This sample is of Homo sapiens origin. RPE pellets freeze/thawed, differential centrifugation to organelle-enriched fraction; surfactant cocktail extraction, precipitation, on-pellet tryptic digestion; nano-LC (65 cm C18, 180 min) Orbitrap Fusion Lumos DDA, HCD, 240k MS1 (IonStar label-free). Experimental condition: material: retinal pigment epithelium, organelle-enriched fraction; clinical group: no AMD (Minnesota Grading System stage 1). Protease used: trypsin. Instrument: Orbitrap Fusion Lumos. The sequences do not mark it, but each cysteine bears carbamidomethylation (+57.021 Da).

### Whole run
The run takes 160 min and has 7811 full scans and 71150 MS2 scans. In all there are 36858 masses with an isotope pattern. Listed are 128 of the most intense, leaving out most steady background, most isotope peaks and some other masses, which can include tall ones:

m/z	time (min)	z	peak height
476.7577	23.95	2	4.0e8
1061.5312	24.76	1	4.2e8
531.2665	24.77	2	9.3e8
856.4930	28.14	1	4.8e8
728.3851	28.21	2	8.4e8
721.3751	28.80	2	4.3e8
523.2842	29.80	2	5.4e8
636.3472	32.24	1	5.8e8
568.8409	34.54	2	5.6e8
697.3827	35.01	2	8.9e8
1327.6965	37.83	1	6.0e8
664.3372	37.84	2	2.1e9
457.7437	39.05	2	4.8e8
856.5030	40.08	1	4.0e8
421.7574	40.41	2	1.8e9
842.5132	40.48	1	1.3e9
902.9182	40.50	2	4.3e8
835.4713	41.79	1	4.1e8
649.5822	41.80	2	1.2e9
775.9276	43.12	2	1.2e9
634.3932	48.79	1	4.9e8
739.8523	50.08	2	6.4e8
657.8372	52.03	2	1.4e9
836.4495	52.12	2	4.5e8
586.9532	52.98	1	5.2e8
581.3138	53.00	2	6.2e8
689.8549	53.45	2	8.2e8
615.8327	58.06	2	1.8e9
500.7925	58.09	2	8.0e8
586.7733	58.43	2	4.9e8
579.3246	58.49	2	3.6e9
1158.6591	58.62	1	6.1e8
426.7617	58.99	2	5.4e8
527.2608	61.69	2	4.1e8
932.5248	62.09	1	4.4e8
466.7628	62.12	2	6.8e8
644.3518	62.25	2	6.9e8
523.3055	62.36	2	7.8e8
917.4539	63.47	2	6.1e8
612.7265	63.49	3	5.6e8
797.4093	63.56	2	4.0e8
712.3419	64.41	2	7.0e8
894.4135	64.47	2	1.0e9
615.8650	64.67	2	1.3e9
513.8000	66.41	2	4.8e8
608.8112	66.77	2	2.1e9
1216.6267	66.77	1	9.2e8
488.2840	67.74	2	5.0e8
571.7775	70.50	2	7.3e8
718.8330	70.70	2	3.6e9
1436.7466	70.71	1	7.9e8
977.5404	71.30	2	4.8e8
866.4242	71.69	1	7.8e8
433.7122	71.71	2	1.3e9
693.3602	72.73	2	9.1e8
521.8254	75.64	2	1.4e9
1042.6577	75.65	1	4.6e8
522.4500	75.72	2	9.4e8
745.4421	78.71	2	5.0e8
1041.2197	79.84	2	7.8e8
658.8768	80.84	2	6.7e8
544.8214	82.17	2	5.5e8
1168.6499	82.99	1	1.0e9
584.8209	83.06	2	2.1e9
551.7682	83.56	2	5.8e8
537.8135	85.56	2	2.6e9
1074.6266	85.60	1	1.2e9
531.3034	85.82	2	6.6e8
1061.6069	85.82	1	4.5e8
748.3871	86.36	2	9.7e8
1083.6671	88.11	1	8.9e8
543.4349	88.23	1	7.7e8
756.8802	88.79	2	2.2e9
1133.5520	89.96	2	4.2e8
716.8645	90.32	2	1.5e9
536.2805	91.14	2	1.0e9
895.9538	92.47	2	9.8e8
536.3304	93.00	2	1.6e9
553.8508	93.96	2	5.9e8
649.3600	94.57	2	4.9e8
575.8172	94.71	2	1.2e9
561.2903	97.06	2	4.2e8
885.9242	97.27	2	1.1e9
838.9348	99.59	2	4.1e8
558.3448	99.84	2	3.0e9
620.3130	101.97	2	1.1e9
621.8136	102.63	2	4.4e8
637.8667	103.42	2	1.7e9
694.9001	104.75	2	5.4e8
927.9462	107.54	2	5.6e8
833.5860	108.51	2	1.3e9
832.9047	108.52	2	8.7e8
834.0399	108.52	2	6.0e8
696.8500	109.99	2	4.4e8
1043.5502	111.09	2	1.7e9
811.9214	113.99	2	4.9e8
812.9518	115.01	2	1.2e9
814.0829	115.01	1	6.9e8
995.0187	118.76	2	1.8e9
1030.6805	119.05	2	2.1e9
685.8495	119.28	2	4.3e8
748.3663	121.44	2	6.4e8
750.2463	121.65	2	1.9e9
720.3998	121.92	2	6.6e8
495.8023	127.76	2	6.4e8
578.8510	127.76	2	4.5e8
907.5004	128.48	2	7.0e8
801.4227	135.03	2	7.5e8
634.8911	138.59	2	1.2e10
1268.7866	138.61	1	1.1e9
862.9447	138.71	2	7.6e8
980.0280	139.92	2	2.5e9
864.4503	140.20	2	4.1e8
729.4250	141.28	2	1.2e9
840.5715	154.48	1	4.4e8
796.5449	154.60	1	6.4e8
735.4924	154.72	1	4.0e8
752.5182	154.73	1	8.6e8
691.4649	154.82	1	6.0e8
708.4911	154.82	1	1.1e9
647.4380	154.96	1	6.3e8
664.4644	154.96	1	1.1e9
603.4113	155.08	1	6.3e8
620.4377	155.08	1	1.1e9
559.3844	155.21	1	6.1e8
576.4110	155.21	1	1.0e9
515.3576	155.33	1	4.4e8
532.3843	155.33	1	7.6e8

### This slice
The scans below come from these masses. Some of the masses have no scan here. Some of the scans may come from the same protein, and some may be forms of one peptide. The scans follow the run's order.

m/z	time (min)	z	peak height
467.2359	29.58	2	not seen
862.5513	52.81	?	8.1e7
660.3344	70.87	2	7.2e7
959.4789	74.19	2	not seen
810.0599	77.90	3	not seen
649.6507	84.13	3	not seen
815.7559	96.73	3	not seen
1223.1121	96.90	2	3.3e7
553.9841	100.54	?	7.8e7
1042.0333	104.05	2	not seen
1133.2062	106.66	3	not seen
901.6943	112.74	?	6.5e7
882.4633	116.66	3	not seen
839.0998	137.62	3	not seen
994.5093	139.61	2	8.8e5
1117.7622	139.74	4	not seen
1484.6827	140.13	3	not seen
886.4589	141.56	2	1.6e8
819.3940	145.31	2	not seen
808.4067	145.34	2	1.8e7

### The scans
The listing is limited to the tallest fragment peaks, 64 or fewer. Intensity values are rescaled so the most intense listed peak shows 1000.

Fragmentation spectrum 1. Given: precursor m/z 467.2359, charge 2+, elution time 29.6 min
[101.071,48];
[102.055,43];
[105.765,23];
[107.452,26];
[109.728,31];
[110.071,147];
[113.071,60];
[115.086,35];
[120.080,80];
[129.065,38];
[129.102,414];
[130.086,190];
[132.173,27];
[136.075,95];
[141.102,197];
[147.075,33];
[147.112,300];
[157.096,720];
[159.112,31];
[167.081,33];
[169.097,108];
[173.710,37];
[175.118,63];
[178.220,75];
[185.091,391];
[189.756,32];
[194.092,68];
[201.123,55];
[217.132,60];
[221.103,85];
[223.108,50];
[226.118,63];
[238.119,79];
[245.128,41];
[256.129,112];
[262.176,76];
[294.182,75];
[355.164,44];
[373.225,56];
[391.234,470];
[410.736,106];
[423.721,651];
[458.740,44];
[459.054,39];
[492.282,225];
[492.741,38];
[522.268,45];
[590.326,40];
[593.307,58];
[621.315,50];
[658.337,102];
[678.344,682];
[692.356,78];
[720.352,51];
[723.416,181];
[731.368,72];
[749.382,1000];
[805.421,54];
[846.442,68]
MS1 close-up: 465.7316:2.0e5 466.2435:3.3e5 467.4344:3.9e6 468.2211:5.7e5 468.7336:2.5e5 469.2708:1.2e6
Ranking:
  SPAGETPFK: 99%
Ions assigned: 101.071 (int(AG-CO)), 102.055 (imm. E), 120.080 (imm. F), 129.065 (int(AG)), 129.102 (y1-H2O), 130.086 (y1-NH3), 141.102 (int(PA-CO)), 147.112 (y1), 157.096 (a2), 167.081 (b2-H2O), 169.097 (int(PA)), 185.091 (b2), 217.132 (int(PF-CO)), 226.118 (int(PAG)), 238.119 (b3-H2O), 245.128 (int(PF)), 256.129 (b3), 294.182 (y2), 373.225 (y3-H2O), 391.234 (y3), 423.721 (y8^2), 492.282 (y4), 678.344 (y6), 731.368 (y7-H2O), 749.382 (y7), 846.442 (y8)

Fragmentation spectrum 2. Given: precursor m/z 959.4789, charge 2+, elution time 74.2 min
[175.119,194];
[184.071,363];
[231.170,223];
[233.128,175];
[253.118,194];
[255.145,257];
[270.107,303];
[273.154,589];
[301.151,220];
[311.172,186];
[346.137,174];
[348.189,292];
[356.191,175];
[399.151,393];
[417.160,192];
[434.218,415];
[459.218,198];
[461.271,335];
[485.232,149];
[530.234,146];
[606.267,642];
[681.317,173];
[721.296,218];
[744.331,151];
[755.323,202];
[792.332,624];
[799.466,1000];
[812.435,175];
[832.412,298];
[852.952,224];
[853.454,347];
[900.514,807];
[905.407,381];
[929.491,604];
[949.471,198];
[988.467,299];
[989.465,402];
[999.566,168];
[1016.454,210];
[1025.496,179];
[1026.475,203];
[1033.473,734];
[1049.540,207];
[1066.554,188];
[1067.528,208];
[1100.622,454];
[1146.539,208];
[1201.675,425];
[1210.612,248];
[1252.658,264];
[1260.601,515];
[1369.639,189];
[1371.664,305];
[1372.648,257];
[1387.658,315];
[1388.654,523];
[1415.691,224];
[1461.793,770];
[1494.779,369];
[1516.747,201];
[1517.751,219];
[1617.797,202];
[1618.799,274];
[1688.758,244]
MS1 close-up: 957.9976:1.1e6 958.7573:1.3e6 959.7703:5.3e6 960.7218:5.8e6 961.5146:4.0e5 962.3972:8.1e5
Ranking:
  GSGVTTYSVHPGTVQSELV: 90%
Ions assigned: 184.071 (b3-H2O), 231.170 (y2), 273.154 (a4), 301.151 (b4), 485.232 (b6-H2O), 929.491 (y9), 989.465 (b10), 1049.540 (y10-NH3), 1066.554 (y10), 1252.658 (y12), 1415.691 (y13), 1516.747 (y14), 1517.751 (y14 iso1), 1617.797 (y15), 1618.799 (y15 iso1)

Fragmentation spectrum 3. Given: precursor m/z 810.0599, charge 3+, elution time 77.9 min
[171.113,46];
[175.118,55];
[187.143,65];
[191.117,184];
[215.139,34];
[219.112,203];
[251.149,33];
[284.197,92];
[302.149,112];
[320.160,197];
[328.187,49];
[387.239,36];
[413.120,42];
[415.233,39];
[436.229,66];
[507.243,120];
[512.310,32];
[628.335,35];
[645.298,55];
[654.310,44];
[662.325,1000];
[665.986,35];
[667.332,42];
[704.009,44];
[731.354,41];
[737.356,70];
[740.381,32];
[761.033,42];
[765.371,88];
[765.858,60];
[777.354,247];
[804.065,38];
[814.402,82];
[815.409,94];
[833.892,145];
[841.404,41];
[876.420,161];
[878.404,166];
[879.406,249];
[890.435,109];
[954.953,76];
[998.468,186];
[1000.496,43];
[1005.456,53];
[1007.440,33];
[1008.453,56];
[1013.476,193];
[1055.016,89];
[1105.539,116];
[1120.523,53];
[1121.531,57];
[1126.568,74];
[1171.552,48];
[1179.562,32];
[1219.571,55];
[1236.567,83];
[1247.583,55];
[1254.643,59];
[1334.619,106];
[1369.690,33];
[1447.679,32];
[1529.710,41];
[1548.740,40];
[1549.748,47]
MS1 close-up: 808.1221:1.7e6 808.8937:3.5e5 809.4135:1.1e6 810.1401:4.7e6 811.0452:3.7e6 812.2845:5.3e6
Ranking:
  FATLSELHCDKLHVDPENFR: 99%
Ions assigned: 175.118 (y1), 187.143 (int(TL-CO)), 191.117 (a2), 215.139 (int(TL)), 219.112 (b2), 251.149 (int(LH)), 302.149 (b3-H2O), 320.160 (b3), 413.120 (int(HCD)), 415.233 (b4-H2O), 436.229 (y3), 507.243 (y8^2), 645.298 (y5-NH3), 662.325 (y5), 737.356 (y18^3), 761.033 (y19^3), 765.371 (y12^2), 777.354 (y6), 804.065 (prec-H2O^3), 833.892 (y13^2), 876.420 (y7), 890.435 (y14^2), 954.953 (y15^2), 998.468 (y16^2), 1013.476 (y8), 1055.016 (y17^2), 1105.539 (y18^2), 1126.568 (y9), 1254.643 (y10), 1369.690 (y11), 1529.710 (y12)

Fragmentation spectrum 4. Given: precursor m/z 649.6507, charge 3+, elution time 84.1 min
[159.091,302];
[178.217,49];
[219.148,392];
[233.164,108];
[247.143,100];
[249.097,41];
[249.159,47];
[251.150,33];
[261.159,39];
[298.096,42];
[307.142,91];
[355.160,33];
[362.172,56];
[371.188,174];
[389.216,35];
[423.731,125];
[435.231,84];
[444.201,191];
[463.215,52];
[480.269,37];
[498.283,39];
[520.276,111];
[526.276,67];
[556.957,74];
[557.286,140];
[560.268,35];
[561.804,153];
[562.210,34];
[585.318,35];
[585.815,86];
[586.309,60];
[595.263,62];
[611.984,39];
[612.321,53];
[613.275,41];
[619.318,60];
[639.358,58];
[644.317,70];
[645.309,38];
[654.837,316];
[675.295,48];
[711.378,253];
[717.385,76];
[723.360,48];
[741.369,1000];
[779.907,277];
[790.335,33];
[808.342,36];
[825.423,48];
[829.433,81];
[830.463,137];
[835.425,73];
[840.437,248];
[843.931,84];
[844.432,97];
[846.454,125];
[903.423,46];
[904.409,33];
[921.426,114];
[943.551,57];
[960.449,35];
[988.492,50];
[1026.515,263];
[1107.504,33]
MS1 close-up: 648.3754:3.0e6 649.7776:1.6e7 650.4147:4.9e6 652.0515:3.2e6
Ranking:
  VFDTGSSNLWVPSIHCK: 99%
Ions assigned: 159.091 (imm. W), 219.148 (a2), 247.143 (b2), 251.150 (int(IH)), 298.096 (int(HC)), 307.142 (y2), 362.172 (b3), 371.188 (y6^2), 435.231 (int(PSIH)), 444.201 (y3), 463.215 (b4), 557.286 (y4), 595.263 (int(PSIHC)), 644.317 (y5), 723.360 (y6-H2O), 741.369 (y6), 790.335 (b8-H2O), 808.342 (b8), 840.437 (y7), 903.423 (b9-H2O), 904.409 (b9-NH3), 921.426 (b9), 1026.515 (y8), 1107.504 (b10)

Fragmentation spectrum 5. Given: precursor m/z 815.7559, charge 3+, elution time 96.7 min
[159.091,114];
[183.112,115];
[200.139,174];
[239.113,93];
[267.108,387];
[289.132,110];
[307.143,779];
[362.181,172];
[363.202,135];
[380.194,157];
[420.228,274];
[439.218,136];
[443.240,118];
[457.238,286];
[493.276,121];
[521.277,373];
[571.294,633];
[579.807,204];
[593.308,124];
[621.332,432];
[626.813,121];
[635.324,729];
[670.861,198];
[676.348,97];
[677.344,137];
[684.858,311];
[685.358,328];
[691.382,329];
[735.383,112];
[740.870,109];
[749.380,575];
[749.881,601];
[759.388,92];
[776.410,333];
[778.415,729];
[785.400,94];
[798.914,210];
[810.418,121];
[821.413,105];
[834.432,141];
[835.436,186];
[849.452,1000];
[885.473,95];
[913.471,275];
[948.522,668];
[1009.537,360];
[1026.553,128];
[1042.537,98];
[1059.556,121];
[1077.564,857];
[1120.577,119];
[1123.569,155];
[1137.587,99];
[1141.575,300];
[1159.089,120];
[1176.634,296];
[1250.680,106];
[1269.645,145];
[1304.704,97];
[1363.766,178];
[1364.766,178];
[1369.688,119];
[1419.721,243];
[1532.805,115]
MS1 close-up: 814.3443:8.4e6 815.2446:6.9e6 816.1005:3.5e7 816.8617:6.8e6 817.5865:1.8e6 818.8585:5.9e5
Ranking:
  KAYWQVHLDQVEVASGLTLCK: 99%
Ions assigned: 159.091 (imm. W), 183.112 (b2-NH3), 200.139 (b2), 289.132 (y2-H2O), 307.143 (y2), 363.202 (b3), 380.194 (b6-NH3^2), 420.228 (y3), 457.238 (b7^2), 521.277 (y4), 571.294 (b9^2), 626.813 (b10-NH3^2), 635.324 (b10^2), 676.348 (b11-NH3^2), 677.344 (b5), 684.858 (b11^2), 685.358 (b11^2 iso1), 691.382 (y6), 740.870 (b12-NH3^2), 749.380 (b12^2), 749.881 (b12^2 iso1), 759.388 (b6-NH3), 776.410 (b6), 778.415 (y7), 798.914 (b13^2), 834.432 (b14^2), 835.436 (y15^2), 849.452 (y8), 885.473 (a7), 913.471 (b7), 948.522 (y9), 1009.537 (b8-NH3), 1026.553 (b8), 1059.556 (y10-H2O), 1077.564 (y10), 1123.569 (y19^2), 1141.575 (b9), 1159.089 (y20^2), 1176.634 (y11), 1269.645 (b10), 1419.721 (y13), 1532.805 (y14)

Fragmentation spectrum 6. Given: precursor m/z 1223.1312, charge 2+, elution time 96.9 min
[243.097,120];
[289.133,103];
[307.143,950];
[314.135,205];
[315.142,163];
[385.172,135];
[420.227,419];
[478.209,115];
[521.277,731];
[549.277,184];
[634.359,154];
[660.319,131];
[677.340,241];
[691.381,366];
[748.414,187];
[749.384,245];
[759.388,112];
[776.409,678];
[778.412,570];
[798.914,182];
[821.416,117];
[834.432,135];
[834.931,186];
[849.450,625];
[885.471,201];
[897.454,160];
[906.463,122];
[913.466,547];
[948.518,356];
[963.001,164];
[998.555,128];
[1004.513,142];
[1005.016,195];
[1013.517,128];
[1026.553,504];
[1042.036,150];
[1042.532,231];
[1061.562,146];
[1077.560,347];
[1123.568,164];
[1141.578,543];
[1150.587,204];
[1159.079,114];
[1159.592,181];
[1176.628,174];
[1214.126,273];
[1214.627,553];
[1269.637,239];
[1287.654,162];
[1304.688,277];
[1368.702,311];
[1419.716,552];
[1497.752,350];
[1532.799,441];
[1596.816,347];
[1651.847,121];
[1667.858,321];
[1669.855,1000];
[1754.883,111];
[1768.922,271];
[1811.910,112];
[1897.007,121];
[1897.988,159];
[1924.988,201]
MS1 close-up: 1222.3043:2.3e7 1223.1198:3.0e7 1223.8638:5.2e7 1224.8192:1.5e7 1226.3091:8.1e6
The same neutral mass as scan 5, in a different charge state and at about the same time. Recurring here: scan 5's y8, y9, y10, y11, y13, y14, y19^2 and y20^2.
Ranking:
  KAYWQVHLDQVEVASGLTLCK: 99%
Ions assigned: 289.133 (y2-H2O), 307.143 (y2), 420.227 (y3), 478.209 (int(YWQ)), 521.277 (y4), 549.277 (b4), 634.359 (y5), 660.319 (b5-NH3), 677.340 (b5), 691.381 (y6), 748.414 (a6), 749.384 (b12^2), 759.388 (b6-NH3), 776.409 (b6), 778.412 (y7), 798.914 (b13^2), 834.432 (b14^2), 834.931 (b14^2 iso1), 849.450 (y8), 885.471 (a7), 897.454 (b16-H2O^2), 906.463 (b16^2), 913.466 (b7), 948.518 (y9), 963.001 (b17^2), 998.555 (a8), 1004.513 (b18-H2O^2), 1005.016 (b18-NH3^2), 1013.517 (b18^2), 1026.553 (b8), 1042.036 (y18^2), 1042.532 (y18^2 iso1), 1061.562 (b19-NH3^2), 1077.560 (y10), 1123.568 (y19^2), 1141.578 (b9), 1159.079 (y20^2), 1159.592 (y11-NH3), 1176.628 (y11), 1214.126 (prec-H2O^2), 1214.627 (prec-NH3^2), 1269.637 (b10), 1287.654 (y12-NH3), 1304.688 (y12), 1368.702 (b11), 1419.716 (y13), 1497.752 (b12), 1532.799 (y14), 1596.816 (b13), 1651.847 (y15-H2O), 1667.858 (b14), 1669.855 (y15), 1754.883 (b15), 1768.922 (y16), 1811.910 (b16), 1897.007 (a17), 1924.988 (b17)

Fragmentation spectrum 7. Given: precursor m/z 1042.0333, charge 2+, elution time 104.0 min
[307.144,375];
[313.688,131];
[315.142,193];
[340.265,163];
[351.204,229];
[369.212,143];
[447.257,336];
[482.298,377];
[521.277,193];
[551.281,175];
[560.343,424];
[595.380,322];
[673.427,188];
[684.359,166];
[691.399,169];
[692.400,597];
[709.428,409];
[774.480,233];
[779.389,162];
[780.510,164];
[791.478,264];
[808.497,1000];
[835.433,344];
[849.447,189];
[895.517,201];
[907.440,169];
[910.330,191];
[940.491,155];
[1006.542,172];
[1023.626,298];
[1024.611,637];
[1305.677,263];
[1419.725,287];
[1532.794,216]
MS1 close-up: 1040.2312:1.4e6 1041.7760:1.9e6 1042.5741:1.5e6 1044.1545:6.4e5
Compared with scan 5, this peptide measures about 362.19 Da lighter. Shared peaks include scan 5's y2, y4, y8, y13, y14 and y15^2. Moved by the same mass: that scan's b5 to 315.142 (b2 here), b7 to 551.281 (b4 here), b9 to 779.389 (b6 here), b10 to 907.440 (b7 here).
Ranking:
  WQVHLDQVEVASGLTLCK: 99%
Ions assigned: 307.144 (y2), 315.142 (b2), 521.277 (y4), 551.281 (b4), 779.389 (b6), 835.433 (y15^2), 849.447 (y8), 907.440 (b7), 940.491 (y17-NH3^2), 1305.677 (b11), 1419.725 (y13), 1532.794 (y14)

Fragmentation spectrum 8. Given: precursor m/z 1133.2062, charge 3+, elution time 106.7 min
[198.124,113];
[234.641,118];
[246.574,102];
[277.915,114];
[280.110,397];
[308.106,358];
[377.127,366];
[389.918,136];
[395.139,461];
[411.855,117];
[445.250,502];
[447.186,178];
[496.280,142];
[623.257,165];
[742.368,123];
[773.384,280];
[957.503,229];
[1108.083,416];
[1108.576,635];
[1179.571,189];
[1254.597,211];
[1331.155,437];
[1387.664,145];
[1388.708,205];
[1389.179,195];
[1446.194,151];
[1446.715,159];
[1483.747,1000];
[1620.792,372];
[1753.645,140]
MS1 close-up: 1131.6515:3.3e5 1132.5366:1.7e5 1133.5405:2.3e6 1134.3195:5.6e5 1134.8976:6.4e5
Ranking:
  CFSIDNPGYEPEVVAVHPGGDTVAIGGVDGNVR: 90%
Ions assigned: 280.110 (a2), 308.106 (b2), 377.127 (b3-H2O), 395.139 (b3), 445.250 (y4), 447.186 (int(PGYE)), 623.257 (b5), 742.368 (y16^2), 773.384 (y8), 957.503 (y10), 1108.083 (y23^2), 1108.576 (y23^2 iso1), 1331.155 (y27^2), 1483.747 (y16), 1620.792 (y17)

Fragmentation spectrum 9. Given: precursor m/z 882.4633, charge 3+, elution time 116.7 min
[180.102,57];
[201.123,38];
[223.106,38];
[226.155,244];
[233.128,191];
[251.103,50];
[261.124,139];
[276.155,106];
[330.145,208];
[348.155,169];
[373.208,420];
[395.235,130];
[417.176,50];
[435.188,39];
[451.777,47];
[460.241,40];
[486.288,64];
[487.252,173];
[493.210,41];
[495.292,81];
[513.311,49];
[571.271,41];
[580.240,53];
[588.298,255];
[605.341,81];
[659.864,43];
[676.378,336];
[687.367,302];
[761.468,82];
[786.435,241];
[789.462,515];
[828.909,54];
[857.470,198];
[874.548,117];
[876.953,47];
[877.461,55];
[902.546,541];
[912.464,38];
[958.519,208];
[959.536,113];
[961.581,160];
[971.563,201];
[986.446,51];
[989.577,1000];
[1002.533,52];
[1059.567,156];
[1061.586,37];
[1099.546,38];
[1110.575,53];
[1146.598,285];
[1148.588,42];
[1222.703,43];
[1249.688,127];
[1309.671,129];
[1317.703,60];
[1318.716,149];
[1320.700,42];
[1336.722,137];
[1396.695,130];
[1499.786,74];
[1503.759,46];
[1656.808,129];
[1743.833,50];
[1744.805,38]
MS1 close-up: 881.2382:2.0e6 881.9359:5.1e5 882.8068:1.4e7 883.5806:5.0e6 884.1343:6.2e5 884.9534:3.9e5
Ranking:
  RYTIAALLSPYSYSTTAVVTNPKE: 99%
Ions assigned: 201.123 (int(LS)), 223.106 (int(YS-CO)), 226.155 (int(PK)), 233.128 (int(PY-CO)), 251.103 (int(YS)), 261.124 (int(PY)), 276.155 (y2), 330.145 (int(SPY-H2O)), 348.155 (int(SPY)), 373.208 (y3), 395.235 (b7^2), 435.188 (int(SPYS)), 451.777 (b8^2), 486.288 (b9-H2O^2), 487.252 (y4), 495.292 (b9^2), 571.271 (y5-NH3), 588.298 (y5), 605.341 (b5), 659.864 (b12-H2O^2), 676.378 (b6), 687.367 (y6), 761.468 (a7), 786.435 (y7), 789.462 (b7), 828.909 (y15^2), 857.470 (y8), 874.548 (a8), 902.546 (b8), 958.519 (y9), 961.581 (a9), 971.563 (b9-H2O), 989.577 (b9), 1059.567 (y10), 1146.598 (y11), 1249.688 (b11), 1309.671 (y12), 1318.716 (b12-H2O), 1336.722 (b12), 1396.695 (y13), 1499.786 (b13), 1656.808 (y15), 1743.833 (y16)

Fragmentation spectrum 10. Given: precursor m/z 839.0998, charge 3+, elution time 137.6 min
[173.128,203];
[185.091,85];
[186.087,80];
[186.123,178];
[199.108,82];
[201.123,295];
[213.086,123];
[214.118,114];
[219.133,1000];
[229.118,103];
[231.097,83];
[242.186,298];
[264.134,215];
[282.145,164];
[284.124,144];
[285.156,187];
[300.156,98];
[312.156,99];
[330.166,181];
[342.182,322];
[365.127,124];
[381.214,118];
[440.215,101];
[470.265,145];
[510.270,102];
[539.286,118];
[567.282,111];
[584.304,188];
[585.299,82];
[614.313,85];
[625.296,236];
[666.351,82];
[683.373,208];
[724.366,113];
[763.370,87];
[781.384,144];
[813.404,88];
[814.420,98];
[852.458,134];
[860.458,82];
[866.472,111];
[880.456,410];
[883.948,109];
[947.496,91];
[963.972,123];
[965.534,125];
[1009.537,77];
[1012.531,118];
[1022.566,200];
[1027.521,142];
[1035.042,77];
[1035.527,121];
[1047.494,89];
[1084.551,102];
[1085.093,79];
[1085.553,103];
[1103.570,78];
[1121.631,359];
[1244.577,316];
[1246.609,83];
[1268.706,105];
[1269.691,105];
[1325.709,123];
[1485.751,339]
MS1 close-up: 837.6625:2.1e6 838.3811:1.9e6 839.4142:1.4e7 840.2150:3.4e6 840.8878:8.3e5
Ranking:
  LKPPFPADVGVFGCPTTVANVETV: 90%
Ions assigned: 201.123 (y2-H2O), 219.133 (y2), 242.186 (b2), 282.145 (int(PTT-H2O)), 284.124 (int(PAD)), 285.156 (int(VAN)), 300.156 (int(PTT)), 330.166 (y3-H2O), 342.182 (int(PPF)), 365.127 (int(FGC)), 440.215 (int(PADVG)), 510.270 (int(PPFPA)), 584.304 (int(PTTVAN)), 614.313 (y6-H2O), 625.296 (int(PPFPAD)), 814.420 (y8-H2O), 866.472 (b8), 883.948 (b17-H2O^2), 965.534 (b9), 1012.531 (y10-H2O), 1022.566 (b10), 1035.042 (b20^2), 1084.551 (b21^2), 1121.631 (b11), 1268.706 (b12), 1325.709 (b13), 1485.751 (b14)

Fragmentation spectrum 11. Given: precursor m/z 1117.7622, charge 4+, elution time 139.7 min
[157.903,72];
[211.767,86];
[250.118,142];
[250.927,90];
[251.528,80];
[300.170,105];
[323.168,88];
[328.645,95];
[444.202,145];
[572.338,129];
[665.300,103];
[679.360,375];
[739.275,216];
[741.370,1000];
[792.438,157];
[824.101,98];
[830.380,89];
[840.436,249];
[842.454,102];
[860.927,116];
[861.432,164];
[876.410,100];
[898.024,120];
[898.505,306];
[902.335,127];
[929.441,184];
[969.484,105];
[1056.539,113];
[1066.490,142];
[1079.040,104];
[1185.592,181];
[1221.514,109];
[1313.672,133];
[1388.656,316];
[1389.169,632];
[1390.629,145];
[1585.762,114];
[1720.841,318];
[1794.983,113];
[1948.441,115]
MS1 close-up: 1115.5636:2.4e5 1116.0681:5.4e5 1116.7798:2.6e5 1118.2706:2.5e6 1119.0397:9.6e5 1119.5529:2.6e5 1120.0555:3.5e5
Relative to scan 4, the neutral mass is about 2521.09 Da heavier. The peaks in common include that scan's y3, y6 and y7.
Ranking:
  NYM[Oxidation]DAQYYGEIGIGTPPQCFTVVFDTGSSNLWVPSIHCK: 60%
Ions assigned: 250.118 (a2), 323.168 (int(PPQ)), 444.202 (y3), 739.275 (b6), 741.370 (y6), 840.436 (y7), 902.335 (b7), 1388.656 (y24^2), 1389.169 (y24^2 iso1), 1585.762 (y14)

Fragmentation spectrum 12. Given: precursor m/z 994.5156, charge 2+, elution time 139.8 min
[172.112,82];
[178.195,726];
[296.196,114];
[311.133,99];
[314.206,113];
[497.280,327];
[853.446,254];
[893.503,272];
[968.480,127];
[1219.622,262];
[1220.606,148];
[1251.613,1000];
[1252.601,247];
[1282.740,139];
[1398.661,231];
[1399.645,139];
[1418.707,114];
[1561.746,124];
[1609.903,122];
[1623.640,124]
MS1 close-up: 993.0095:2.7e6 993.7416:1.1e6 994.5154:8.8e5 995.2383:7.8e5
Ranking:
  ILSLYFPWDGAEVPPQR: 90%
Ions assigned: 296.196 (b3-H2O), 314.206 (b3), 497.280 (y4), 853.446 (y8), 968.480 (y9), 1251.613 (y11), 1398.661 (y12), 1561.746 (y13)

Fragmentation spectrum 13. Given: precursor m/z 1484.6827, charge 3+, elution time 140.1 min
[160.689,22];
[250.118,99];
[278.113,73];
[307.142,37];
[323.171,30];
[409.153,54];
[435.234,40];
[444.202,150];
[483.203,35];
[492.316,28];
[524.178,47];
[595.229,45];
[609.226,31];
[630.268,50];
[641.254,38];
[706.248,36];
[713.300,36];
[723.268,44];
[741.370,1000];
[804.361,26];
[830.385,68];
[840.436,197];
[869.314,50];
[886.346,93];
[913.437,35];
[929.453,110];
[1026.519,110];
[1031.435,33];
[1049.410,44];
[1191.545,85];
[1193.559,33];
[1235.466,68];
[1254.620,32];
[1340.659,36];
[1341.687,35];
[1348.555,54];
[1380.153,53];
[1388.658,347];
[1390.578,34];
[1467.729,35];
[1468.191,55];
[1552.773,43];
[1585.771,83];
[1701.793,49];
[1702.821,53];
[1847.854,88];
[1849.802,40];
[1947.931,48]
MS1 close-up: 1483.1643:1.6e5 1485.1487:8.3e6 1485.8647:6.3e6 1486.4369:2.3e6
Against scan 4, this peptide measures about 2505.10 Da heavier. Shared peaks include scan 4's y2, y3, y6, y7 and y8.
Ranking:
  NYMDAQYYGEIGIGTPPQCFTVVFDTGSSNLWVPSIHCK: 90%
Ions assigned: 250.118 (a2), 278.113 (b2), 307.142 (y2), 323.171 (int(PPQ)), 409.153 (b3), 435.234 (int(PSIH)), 444.202 (y3), 483.203 (int(PPQC)), 524.178 (b4), 630.268 (int(PPQCF)), 706.248 (b6-NH3), 723.268 (b6), 741.370 (y6), 840.436 (y7), 869.314 (b7-NH3), 886.346 (b7), 1026.519 (y8), 1049.410 (b8), 1235.466 (b10), 1340.659 (y11), 1348.555 (b11), 1380.153 (y24-NH3^2), 1388.658 (y24^2), 1585.771 (y14), 1847.854 (y16)

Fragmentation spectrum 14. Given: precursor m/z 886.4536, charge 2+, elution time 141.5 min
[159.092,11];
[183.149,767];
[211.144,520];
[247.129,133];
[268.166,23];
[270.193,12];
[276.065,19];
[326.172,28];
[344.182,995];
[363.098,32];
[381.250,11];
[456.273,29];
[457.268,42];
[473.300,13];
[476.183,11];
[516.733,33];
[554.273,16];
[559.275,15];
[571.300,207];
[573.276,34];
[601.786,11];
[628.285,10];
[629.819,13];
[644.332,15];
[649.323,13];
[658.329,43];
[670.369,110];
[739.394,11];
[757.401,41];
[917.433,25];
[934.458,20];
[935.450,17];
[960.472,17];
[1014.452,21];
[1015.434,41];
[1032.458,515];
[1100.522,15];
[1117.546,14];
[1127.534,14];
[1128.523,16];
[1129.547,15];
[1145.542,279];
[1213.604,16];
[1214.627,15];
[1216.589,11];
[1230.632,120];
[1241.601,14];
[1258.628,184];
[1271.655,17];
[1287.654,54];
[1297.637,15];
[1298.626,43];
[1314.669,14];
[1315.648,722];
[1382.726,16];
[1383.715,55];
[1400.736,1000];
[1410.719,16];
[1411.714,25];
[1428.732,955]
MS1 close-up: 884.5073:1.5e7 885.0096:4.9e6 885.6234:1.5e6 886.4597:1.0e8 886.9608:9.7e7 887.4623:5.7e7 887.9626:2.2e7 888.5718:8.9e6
Ranking:
  RLWDVSCDLLGLPID: 99%
Ions assigned: 159.092 (imm. W), 183.149 (int(LP-CO)), 211.144 (int(LP)), 247.129 (y2), 268.166 (int(GLP)), 270.193 (b2), 276.065 (int(CD)), 326.172 (y3-H2O), 344.182 (y3), 363.098 (int(SCD)), 381.250 (int(LGLP)), 456.273 (b3), 457.268 (y4), 476.183 (int(SCDL)), 516.733 (b8^2), 554.273 (b4-NH3), 571.300 (b4), 573.276 (b9^2), 629.819 (b10^2), 649.323 (b11-H2O^2), 658.329 (b11^2), 670.369 (b5), 739.394 (b6-H2O), 757.401 (b6), 917.433 (b7), 1014.452 (b8-H2O), 1015.434 (b8-NH3), 1032.458 (b8), 1117.546 (a9), 1127.534 (b9-H2O), 1128.523 (b9-NH3), 1145.542 (b9), 1230.632 (a10), 1241.601 (b10-NH3), 1258.628 (b10), 1287.654 (a11), 1297.637 (b11-H2O), 1298.626 (b11-NH3), 1315.648 (b11), 1400.736 (a12), 1410.719 (b12-H2O), 1411.714 (b12-NH3), 1428.732 (b12)

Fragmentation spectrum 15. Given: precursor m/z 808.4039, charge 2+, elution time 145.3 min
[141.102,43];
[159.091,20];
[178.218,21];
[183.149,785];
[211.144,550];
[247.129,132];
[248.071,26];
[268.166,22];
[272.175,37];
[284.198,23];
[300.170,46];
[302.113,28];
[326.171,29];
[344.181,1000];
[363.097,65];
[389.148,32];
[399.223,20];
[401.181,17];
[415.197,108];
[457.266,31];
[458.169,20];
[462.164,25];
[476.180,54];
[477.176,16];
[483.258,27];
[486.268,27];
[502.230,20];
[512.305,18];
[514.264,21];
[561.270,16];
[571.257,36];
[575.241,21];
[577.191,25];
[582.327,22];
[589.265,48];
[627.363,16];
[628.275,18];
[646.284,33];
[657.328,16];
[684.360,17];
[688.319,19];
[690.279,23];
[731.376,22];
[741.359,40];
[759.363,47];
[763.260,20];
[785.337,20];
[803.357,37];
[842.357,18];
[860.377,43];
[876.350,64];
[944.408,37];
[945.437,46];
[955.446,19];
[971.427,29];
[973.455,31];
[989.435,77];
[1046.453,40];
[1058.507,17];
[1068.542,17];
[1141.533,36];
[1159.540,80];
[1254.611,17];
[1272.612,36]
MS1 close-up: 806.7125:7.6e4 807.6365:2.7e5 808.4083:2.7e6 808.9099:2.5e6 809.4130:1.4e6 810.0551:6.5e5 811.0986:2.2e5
Compared with scan 14, the neutral mass is about 156.10 Da lighter. Recurring here: scan 14's y2, y3 and y4. Moved by the same mass: that scan's b3 to 300.170 (b2 here), b4 to 415.197 (b3 here), b5 to 514.264 (b4 here), b8 to 876.350 (b7 here), b9 to 989.435 (b8 here).
Ranking:
  LWDVSCDLLGLPID: 99%
Ions assigned: 159.091 (imm. W), 183.149 (int(LP-CO)), 211.144 (int(LP)), 247.129 (y2), 248.071 (int(SC)), 268.166 (int(GLP)), 272.175 (a2), 284.198 (int(LLG)), 300.170 (b2), 302.113 (int(WD)), 326.171 (y3-H2O), 344.181 (y3), 363.097 (int(SCD)), 389.148 (int(CDL)), 399.223 (int(DLLG)), 401.181 (int(WDV)), 415.197 (b3), 457.266 (y4), 462.164 (int(DVSC)), 476.180 (int(SCDL)), 486.268 (a4), 502.230 (int(CDLL)), 514.264 (b4), 627.363 (y6), 876.350 (b7), 971.427 (b8-H2O), 989.435 (b8), 1141.533 (b10-H2O), 1159.540 (b10), 1254.611 (b11-H2O), 1272.612 (b11)

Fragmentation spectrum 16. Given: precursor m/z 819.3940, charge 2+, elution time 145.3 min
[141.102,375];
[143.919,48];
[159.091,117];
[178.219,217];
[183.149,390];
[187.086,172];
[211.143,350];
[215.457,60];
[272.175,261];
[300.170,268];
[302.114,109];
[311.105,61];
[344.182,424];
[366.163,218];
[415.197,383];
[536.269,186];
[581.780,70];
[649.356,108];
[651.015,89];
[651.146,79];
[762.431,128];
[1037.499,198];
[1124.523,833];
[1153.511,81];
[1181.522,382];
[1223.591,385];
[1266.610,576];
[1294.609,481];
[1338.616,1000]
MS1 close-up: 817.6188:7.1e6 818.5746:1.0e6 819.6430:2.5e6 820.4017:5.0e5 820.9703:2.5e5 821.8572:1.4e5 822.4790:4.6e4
Ranking: unknown

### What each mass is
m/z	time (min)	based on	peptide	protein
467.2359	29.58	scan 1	SPAGETPFK	POGLUT3
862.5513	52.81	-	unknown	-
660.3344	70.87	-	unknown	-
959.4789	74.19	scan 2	GSGVTTYSVHPGTVQSELV	RDH11
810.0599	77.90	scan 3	FATLSELHCDKLHVDPENFR	HBB (or a close relative)
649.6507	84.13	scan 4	VFDTGSSNLWVPSIHCK	CTSD
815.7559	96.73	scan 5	KAYWQVHLDQVEVASGLTLCK	CTSD
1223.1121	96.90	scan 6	KAYWQVHLDQVEVASGLTLCK	CTSD
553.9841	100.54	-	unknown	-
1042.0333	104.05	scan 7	WQVHLDQVEVASGLTLCK	CTSD
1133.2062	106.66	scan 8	CFSIDNPGYEPEVVAVHPGGDTVAIGGVDGNVR	WDR1
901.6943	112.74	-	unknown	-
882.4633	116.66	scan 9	RYTIAALLSPYSYSTTAVVTNPKE	TTR
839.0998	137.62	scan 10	LKPPFPADVGVFGCPTTVANVETV	NDUFV1
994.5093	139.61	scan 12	ILSLYFPWDGAEVPPQR	MTX1
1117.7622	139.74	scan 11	NYM[Oxidation]DAQYYGEIGIGTPPQCFTVVFDTGSSNLWVPSIHCK (uncertain)	CTSD, if the peptide is right
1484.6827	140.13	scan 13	NYMDAQYYGEIGIGTPPQCFTVVFDTGSSNLWVPSIHCK	CTSD
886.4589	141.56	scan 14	RLWDVSCDLLGLPID	RDH11
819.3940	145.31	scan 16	unknown	-
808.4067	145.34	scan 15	LWDVSCDLLGLPID	RDH11

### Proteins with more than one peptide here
- Scans 2, 14 and 15: 3 peptides of Retinol dehydrogenase 11 (RDH11, Q8TC12). These scans cover residues 222-240 and 304-318 of its 318 residues.
- Scans 4, 5, 6, 7 and 13: 4 peptides of Cathepsin D (CTSD, P07339). These scans cover residues 73-111 and 267-287 of its 412 residues. Scan 11 may belong here too.